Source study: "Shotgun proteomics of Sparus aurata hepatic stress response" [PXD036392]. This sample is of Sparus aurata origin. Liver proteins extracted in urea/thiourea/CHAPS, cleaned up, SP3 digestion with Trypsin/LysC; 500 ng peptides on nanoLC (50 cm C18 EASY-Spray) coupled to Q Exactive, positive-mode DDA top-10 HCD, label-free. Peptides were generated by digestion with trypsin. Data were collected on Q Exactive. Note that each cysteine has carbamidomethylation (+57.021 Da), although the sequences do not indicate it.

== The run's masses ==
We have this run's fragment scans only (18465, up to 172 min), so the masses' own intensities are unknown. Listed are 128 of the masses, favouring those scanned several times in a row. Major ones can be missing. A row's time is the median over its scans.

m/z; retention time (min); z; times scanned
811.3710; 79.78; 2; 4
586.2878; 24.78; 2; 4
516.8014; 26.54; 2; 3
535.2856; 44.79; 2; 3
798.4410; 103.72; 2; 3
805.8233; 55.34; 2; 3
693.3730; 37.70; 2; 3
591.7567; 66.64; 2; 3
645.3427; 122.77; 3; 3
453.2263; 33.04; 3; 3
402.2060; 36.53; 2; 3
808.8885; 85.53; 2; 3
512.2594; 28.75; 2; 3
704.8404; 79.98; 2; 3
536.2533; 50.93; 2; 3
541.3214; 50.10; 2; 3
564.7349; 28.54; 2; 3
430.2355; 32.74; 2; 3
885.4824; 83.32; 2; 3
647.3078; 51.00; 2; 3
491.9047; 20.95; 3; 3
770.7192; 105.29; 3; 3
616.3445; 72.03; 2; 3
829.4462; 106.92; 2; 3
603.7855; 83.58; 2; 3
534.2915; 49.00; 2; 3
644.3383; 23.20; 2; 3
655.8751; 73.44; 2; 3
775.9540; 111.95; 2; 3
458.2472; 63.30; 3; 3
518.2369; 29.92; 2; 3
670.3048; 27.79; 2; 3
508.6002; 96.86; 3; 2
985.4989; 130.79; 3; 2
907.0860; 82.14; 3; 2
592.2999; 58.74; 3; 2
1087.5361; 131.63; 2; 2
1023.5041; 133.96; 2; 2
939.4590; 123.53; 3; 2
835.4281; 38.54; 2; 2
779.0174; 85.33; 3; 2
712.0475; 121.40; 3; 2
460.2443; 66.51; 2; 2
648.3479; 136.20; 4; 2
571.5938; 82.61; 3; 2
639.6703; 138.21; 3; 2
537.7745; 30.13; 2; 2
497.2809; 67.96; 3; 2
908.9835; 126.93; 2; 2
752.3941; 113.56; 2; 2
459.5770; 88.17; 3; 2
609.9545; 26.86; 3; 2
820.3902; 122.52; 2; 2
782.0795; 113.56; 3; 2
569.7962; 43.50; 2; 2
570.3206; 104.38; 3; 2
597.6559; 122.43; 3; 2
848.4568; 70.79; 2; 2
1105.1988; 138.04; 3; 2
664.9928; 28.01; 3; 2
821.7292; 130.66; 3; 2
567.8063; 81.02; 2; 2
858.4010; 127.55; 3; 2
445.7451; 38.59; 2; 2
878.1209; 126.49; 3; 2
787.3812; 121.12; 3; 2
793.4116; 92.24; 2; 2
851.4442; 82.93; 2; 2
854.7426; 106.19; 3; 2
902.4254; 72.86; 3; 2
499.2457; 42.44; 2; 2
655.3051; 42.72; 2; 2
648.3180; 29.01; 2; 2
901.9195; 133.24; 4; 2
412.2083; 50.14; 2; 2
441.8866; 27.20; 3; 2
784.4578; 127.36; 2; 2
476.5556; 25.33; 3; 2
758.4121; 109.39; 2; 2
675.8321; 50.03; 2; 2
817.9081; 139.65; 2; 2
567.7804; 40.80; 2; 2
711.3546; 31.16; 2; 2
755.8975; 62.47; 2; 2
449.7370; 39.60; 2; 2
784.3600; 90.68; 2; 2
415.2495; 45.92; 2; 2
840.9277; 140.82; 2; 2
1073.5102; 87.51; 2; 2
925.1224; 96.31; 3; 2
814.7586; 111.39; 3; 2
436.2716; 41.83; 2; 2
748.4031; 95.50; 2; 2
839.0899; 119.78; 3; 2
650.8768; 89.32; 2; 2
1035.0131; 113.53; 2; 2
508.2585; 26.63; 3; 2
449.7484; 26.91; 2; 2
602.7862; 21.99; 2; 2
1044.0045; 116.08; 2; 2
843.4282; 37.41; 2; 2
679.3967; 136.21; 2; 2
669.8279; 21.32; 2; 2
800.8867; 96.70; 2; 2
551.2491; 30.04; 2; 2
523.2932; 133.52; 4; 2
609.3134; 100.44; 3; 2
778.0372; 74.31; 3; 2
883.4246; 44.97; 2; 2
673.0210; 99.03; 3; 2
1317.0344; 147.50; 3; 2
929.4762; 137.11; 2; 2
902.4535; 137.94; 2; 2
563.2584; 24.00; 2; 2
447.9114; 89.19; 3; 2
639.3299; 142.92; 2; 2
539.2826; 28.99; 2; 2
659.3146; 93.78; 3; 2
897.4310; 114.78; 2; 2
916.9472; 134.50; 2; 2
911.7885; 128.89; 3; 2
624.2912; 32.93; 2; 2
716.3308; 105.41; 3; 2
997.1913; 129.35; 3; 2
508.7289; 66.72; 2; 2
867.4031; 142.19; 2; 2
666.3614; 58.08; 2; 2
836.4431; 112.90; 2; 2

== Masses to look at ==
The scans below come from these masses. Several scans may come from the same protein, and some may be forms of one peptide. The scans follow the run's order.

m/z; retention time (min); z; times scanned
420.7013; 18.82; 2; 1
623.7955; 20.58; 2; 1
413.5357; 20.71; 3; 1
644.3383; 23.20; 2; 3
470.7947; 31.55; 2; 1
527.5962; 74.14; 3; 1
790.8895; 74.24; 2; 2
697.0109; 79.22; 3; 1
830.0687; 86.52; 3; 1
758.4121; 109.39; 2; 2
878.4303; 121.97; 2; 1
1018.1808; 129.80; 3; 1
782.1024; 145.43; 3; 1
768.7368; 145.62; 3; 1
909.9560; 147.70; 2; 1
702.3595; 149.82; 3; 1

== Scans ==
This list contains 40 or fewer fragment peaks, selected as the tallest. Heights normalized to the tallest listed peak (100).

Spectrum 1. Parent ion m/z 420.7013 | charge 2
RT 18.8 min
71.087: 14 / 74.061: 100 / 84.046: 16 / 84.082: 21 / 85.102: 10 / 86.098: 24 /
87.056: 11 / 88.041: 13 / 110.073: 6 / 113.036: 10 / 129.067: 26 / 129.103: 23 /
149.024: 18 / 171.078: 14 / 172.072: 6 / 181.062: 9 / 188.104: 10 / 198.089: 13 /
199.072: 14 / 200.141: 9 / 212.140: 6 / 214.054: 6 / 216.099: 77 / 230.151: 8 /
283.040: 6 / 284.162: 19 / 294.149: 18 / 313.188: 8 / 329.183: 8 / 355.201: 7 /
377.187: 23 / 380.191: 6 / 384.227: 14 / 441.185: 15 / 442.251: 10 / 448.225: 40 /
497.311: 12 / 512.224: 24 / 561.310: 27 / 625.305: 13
Labelled peaks: y2 294.149, y4 512.224, y5 625.305, b2 216.099, b3 329.183, y1-H2O 129.103, y2-CH4SO 230.151, y4-CH4SO 448.225, y5-CH4SO 561.310, b2-H2O 198.089, b2-NH3 199.072, a2 188.104, immonium Q-NH3 84.046, immonium K-NH3 84.082, immonium L/I 86.098
ID: QSLM(ox)AM(ox)K
Reliability: probable, 95%
Source protein: CCR4-NOT transcription complex subunit 10 (CNOT10, A0A671U2J8)

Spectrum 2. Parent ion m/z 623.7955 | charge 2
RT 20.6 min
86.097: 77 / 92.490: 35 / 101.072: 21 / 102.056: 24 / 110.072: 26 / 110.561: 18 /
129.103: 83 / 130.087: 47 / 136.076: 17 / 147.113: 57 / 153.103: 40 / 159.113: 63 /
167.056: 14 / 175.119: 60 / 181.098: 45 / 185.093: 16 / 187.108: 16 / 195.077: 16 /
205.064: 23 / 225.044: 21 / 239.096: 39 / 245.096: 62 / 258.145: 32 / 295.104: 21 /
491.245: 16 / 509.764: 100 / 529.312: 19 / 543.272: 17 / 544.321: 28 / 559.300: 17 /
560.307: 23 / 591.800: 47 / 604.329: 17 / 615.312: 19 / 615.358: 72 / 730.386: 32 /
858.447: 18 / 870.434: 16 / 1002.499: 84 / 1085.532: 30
Labelled peaks: y1 175.119, y4 544.321, y5 615.358, y6 730.386, y7 858.447, y9 1002.499, b2 245.096, y10-CH4SO 1085.532, b2-CH4SO 181.098, p-CH4SO^2 591.800, immonium L/I 86.097, immonium Q 101.072
ID: PM(ox)GSQDAQQLR
Reliability: favoured, 80%
Runners-up: P(ox)MGSQDAQQLR [outside chance, 15%]
Localization is not certain.
Source protein: Zinc finger, FYVE domain containing 21 (ZFYVE21, A0A671XJE4)

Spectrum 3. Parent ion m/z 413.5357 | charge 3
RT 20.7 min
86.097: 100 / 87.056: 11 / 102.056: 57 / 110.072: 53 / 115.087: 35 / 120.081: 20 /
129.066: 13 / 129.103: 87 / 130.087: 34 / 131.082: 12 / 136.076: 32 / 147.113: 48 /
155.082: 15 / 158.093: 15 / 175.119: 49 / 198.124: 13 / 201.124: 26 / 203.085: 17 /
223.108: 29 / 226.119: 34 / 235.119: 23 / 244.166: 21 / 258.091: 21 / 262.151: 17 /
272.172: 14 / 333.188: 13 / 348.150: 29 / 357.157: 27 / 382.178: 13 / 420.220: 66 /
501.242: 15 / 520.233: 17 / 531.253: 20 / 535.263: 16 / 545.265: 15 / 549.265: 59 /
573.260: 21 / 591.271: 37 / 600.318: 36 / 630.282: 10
Labelled peaks: y1 175.119, y2 262.151, y3 333.188, y4 420.220, y5 549.265, b2 235.119, b5 520.233, b6 591.271, y1-NH3 158.093, y5-H2O 531.253, b3-H2O 348.150, b6-H2O 573.260, internal PGA 226.119, internal MPGA 357.157, immonium E 102.056, immonium H 110.072
ID: HPMPGAVESASR
Reliability: secure, 99%
Source protein: Multifunctional protein CAD (CAD, A0A671UBA5)

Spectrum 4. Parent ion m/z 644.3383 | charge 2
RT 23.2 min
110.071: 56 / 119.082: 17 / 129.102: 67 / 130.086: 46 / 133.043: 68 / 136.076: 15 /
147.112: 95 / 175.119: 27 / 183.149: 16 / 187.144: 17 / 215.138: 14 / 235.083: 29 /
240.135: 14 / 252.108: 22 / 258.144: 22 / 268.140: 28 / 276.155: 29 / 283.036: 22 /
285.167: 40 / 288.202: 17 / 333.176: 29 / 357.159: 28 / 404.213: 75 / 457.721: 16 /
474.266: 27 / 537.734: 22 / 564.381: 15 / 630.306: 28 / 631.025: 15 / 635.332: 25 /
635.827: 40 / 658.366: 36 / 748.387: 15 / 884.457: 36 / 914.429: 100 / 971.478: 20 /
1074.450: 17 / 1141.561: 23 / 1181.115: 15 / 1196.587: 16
Labelled peaks: y1 147.112, y2 276.155, y3 333.176, y4 404.213, y6 630.306, b2 285.167, b5 658.366, b7 884.457, b10 1141.561, y1-H2O 129.102, y1-NH3 130.086, y2-H2O 258.144, b2-NH3 268.140, p-H2O^2 635.332, p-NH3^2 635.827, immonium Y 136.076
ID: QRPLYPEAGEK
Reliability: secure, 99%
Source protein: Cell division control protein 42 homolog (cdc42l, A0A671YAL5)

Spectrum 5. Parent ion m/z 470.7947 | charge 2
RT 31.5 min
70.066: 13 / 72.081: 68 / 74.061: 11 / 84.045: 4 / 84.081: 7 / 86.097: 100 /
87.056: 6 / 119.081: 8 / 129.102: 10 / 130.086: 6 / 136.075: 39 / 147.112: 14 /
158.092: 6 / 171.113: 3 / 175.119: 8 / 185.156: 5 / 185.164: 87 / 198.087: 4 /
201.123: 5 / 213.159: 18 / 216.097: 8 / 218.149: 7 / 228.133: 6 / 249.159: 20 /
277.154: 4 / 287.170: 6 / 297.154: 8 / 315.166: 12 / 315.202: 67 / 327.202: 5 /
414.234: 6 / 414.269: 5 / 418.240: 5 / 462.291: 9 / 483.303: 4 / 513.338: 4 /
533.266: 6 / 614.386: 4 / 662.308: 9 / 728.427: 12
Labelled peaks: y1 147.112, y2 218.149, y3 315.202, y4 414.269, y5 513.338, y6 614.386, y7 728.427, b2 213.159, b3 327.202, y1-H2O 129.102, y1-NH3 130.086, y2-NH3 201.123, a2 185.164, internal NT-H2O 198.087, internal NT 216.097, internal IN 228.133, internal NTV-H2O 297.154, internal NTV 315.166, internal NTVV 414.234, immonium P 70.066, immonium V 72.081, immonium T 74.061, immonium K-NH3 84.081, immonium L/I 86.097, immonium N 87.056
ID: VINTVVPAK
Reliability: secure, 99%
Source protein: S-adenosylmethionine synthase (MAT1A, A0A671YP32)

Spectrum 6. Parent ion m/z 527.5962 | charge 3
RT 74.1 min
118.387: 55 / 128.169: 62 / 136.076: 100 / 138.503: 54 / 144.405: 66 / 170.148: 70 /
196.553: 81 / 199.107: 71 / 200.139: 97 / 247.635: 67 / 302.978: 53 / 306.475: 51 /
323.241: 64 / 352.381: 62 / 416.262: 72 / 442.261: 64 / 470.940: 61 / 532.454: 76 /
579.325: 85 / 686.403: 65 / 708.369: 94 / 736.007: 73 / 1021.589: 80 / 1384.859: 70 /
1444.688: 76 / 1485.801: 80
Labelled peaks: y3 416.262, y4 579.325, y5 708.369, a2 200.139, immonium Y 136.076
ID: NLYPEANAEYLQR
Reliability: probable, 90%
Source protein: STEAP family member 4 (STEAP4, A0A671TTR3)

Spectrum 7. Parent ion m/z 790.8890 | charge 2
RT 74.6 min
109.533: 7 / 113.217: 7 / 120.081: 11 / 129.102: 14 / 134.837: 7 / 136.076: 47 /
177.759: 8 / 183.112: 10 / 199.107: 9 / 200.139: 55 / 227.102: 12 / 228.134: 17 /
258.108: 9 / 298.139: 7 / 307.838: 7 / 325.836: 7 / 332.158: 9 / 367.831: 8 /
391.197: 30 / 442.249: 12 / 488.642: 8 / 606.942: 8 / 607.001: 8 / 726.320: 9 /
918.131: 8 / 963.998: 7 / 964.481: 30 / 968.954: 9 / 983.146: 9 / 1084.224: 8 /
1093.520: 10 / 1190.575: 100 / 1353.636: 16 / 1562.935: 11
Labelled peaks: y8 964.481, y9 1093.520, y10 1190.575, y11 1353.636, b2 228.134, b3 391.197, a2 200.139, internal PE-CO 199.107, internal PE 227.102, internal PEA 298.139, immonium Y 136.076
ID: NLYPEANAEYLQR
Reliability: probable, 90%
Source protein: STEAP family member 4 (STEAP4, A0A671TTR3)

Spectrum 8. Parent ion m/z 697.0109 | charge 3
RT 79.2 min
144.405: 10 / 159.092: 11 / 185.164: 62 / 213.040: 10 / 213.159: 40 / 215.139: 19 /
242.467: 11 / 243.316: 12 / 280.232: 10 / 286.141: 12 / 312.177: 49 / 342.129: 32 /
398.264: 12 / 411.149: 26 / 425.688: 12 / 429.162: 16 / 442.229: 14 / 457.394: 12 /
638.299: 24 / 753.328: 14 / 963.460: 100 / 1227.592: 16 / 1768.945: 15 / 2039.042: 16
Labelled peaks: y2 312.177, y5 638.299, y6 753.328, y8 963.460, b2 213.159, a2 185.164, internal PED 342.129, internal PEDS 429.162
ID: LVVDGTPEDSIPLDNPDHR
Reliability: probable, 90%
Source protein: Multifunctional protein CAD (CAD, A0A671UBA5)

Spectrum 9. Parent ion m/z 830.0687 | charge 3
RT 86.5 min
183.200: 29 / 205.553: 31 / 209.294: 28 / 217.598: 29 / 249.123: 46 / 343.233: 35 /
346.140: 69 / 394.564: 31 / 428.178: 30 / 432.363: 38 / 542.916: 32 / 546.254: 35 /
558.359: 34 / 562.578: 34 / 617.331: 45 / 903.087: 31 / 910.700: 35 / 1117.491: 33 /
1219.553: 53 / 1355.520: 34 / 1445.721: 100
Labelled peaks: y3 343.233, y5 558.359, y11^2 617.331, y13 1445.721, b3-H2O 346.140, b5-H2O 546.254, a2 249.123
ID: EFSVTGSTYAPDGEVFQDSKPVK
Reliability: uncertain, 60%
Source protein: Calcium-transporting ATPase (ATP2A2, A0A671UQP5), if the peptide is right

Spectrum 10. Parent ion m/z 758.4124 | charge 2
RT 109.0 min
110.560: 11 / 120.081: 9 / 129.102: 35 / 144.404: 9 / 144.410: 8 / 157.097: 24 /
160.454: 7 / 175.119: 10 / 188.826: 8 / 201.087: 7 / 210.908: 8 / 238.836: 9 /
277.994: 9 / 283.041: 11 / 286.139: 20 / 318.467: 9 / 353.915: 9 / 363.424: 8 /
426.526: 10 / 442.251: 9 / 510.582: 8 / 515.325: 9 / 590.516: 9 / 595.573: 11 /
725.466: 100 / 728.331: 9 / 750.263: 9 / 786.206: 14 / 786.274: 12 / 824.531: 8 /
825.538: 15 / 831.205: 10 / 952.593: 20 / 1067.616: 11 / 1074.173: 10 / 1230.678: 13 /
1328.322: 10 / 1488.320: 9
Labelled peaks: y1 175.119, y4 515.325, y6 725.466, y7 824.531, y8 952.593, y9 1067.616, y10 1230.678, b2 157.097, b3 286.139, a2 129.102
ID: GVEYDQVPINLIR
Reliability: secure, 99%
Source protein: Maleylacetoacetate isomerase (GSTZ1, A0A671U8C5)

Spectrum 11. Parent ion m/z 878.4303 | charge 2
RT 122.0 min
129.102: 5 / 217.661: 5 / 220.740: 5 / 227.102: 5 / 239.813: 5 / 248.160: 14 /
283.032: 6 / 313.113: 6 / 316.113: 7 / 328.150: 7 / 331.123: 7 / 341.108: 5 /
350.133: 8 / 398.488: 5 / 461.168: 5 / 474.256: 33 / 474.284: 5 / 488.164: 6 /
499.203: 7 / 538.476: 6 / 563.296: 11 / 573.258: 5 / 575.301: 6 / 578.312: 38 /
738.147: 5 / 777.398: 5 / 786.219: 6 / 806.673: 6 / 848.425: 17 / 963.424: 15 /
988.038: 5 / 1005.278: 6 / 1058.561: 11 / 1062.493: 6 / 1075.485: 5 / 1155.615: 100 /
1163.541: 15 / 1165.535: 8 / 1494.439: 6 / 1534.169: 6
Labelled peaks: y5 563.296, y7 777.398, y8 848.425, y10 1058.561, y11 1155.615, y11^2 578.312, b5 488.164, internal EEG 316.113
ID: GDEEGIPPIAVDMSGLR
Reliability: probable, 90%
Source protein: Lymphocyte cytosolic protein 1 (L-plastin) (LCP1, A0A671TQQ4)

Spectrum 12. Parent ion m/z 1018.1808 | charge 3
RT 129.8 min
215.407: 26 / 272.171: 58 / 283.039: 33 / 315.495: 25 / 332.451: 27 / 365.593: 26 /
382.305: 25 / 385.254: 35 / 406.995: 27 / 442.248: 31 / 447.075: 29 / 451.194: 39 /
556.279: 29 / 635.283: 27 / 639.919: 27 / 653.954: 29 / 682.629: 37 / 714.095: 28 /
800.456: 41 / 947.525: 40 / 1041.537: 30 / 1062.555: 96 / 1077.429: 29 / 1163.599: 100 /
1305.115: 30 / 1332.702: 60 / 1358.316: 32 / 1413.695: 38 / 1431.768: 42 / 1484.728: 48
Labelled peaks: y2 272.171, y3 385.254, y7 800.456, y8 947.525, y9 1062.555, y10 1163.599, y12 1413.695, y13 1484.728, b10 1041.537
ID: IYEAHVGIASPESTIASYTN(deam)FTTNVLPR
Reliability: probable, 90%
Source protein: 1,4-alpha-glucan branching enzyme (GBE1, A0A671V463)

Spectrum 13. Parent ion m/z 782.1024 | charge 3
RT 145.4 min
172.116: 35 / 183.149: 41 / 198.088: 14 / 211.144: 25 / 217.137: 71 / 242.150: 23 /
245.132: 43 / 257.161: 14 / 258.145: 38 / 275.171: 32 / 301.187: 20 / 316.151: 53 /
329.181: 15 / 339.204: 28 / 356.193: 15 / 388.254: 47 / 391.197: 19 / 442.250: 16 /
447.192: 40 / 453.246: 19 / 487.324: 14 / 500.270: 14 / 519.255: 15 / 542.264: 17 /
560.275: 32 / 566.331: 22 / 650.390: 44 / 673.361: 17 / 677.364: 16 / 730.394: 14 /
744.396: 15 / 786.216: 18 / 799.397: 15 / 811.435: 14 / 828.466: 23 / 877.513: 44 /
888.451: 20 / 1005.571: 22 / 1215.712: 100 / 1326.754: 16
Labelled peaks: y2 275.171, y3 388.254, y4 487.324, y5 650.390, y7 877.513, y8 1005.571, y10 1215.712, b2 245.132, b4 447.192, b5 560.275, b6 673.361, b7 744.396, b9 888.451, y2-H2O 257.161, y2-NH3 258.145, y11-NH3 1326.754, b5-H2O 542.264, a2 217.137, internal PL-CO 183.149, internal PL 211.144, internal IQ 242.150, internal ISD 316.151, internal IASG 329.181, internal IQP 339.204, internal LQN 356.193, internal NLY 391.197, internal PLQN 453.246, internal QNLY 519.255, internal PLQNL 566.331
ID: MISDLIASGIQPLQNLYVIQK
Reliability: secure, 99%
Source protein: Maleylacetoacetate isomerase (GSTZ1, A0A671U8C5)

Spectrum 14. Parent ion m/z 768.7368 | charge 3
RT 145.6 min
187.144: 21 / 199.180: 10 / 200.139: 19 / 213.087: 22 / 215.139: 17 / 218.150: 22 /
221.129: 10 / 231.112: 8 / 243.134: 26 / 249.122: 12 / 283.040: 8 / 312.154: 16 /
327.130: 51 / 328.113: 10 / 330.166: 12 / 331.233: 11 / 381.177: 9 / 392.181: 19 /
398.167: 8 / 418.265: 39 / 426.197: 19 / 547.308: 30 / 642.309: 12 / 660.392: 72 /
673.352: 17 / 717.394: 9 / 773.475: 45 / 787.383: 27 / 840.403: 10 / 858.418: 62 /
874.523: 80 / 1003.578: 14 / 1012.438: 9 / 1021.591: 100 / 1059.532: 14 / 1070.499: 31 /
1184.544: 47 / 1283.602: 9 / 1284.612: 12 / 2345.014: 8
Labelled peaks: y2 218.150, y3 331.233, y4 418.265, y5 547.308, y6 660.392, y7 773.475, y8 874.523, y9 1021.591, b2 200.139, b7 787.383, b8 858.418, b10 1070.499, b11 1184.544, b12 1283.602, b12^2 642.309, y9-H2O 1003.578, b8-H2O 840.403, internal TI-CO 187.144, internal PD 213.087, internal TI 215.139, internal FT-CO 221.129, internal FT-H2O 231.112, internal LE 243.134, internal FT 249.122, internal LES-H2O 312.154, internal PDN 327.130, internal LES 330.166, internal APDN 398.167, internal PDNV 426.197, b12 isotope 1284.612
ID: AKLEETDAPDNVFTILESLAK
Reliability: secure, 99%
Source protein: Ependymin-like 1 (LOC115570712, A0A671VR30)

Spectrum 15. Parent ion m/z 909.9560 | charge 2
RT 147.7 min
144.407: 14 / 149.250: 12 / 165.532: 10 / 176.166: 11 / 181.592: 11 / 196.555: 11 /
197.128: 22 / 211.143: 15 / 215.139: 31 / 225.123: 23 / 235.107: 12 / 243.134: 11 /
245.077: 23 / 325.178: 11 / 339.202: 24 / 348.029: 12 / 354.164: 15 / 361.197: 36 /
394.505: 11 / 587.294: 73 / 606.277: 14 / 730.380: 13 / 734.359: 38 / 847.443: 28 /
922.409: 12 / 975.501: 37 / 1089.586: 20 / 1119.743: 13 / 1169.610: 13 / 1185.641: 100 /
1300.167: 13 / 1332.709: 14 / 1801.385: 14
Labelled peaks: y2 361.197, y4 587.294, y5 734.359, y6 847.443, y7 975.501, y9 1185.641, y10 1332.709, b2 243.134, b2-H2O 225.123, b3-H2O 354.164, a2 215.139, internal PL 211.143, internal ED 245.077, internal PLQ 339.202
ID: ELEDFPLQLFPEWR
Reliability: secure, 99%
Source protein: STEAP family member 4 (STEAP4, A0A671TTR3)

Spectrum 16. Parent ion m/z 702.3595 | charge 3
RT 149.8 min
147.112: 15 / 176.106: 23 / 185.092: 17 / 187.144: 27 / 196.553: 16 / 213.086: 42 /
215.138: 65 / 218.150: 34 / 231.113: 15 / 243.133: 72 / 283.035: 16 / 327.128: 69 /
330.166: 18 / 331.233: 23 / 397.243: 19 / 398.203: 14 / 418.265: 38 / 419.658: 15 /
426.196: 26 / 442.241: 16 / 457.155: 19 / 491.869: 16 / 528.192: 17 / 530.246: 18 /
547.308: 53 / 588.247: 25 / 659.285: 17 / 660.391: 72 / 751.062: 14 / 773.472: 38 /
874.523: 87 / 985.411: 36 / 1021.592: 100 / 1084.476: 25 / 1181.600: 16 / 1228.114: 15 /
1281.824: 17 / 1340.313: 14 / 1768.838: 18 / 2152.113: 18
Against scan 14, the neutral mass is about 199.13 Da lighter. The peaks in common include that scan's y2, y3, y4, y5, y6, y7, y8 and y9. Moved by the same mass: that scan's b7 to 588.247 (b5 here), b8 to 659.285 (b6 here), b11 to 985.411 (b9 here), b12 to 1084.476 (b10 here).
Labelled peaks: y1 147.112, y2 218.150, y3 331.233, y4 418.265, y5 547.308, y6 660.391, y7 773.472, y8 874.523, y9 1021.592, b2 243.133, b5 588.247, b6 659.285, b9 985.411, b10 1084.476, a2 215.138, internal PD-CO 185.092, internal PD 213.086, internal PDN 327.128, internal LES 330.166, internal PDNV 426.196
ID: LEETDAPDNVFTILESLAK
Reliability: secure, 99%
Source protein: Ependymin-like 1 (LOC115570712, A0A671VR30)

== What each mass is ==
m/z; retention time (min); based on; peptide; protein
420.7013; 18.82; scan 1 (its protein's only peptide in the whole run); QSLM(ox)AM(ox)K; CNOT10 (rests on one peptide)
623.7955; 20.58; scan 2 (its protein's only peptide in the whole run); PM(ox)GSQDAQQLR (site uncertain); ZFYVE21 (rests on one peptide)
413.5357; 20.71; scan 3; HPMPGAVESASR; CAD
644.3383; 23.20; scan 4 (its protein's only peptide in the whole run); QRPLYPEAGEK; cdc42l (rests on one peptide)
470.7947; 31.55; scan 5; VINTVVPAK; MAT1A
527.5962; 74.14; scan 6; NLYPEANAEYLQR; STEAP4
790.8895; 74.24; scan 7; NLYPEANAEYLQR; STEAP4
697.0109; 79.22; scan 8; LVVDGTPEDSIPLDNPDHR; CAD
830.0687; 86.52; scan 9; EFSVTGSTYAPDGEVFQDSKPVK (uncertain); ATP2A2, if the peptide is right
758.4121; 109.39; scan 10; GVEYDQVPINLIR; GSTZ1
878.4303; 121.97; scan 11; GDEEGIPPIAVDMSGLR; LCP1
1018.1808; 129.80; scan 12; IYEAHVGIASPESTIASYTN(deam)FTTNVLPR; GBE1
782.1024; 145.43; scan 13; MISDLIASGIQPLQNLYVIQK; GSTZ1
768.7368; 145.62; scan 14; AKLEETDAPDNVFTILESLAK; Ependymin-like 1 (A0A671VR30)
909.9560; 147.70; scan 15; ELEDFPLQLFPEWR; STEAP4
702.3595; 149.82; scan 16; LEETDAPDNVFTILESLAK; Ependymin-like 1 (A0A671VR30)

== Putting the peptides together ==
- Scans 3 and 8: 2 peptides of Multifunctional protein CAD (CAD, A0A671UBA5). These scans cover residues 151-169 and 2042-2053 of its 2241 residues.
- Scans 6, 7 and 15: 2 peptides of STEAP family member 4 (STEAP4, A0A671TTR3). These scans cover residues 124-136 and 201-214 of its 481 residues.
- Scans 10 and 13: 2 peptides of Maleylacetoacetate isomerase (GSTZ1, A0A671U8C5). These scans cover residues 29-41 and 102-122 of its 216 residues.
- Scans 14 and 16: 2 peptides of Ependymin-like 1 (LOC115570712, A0A671VR30). These scans cover residues 156-176 of its 182 residues.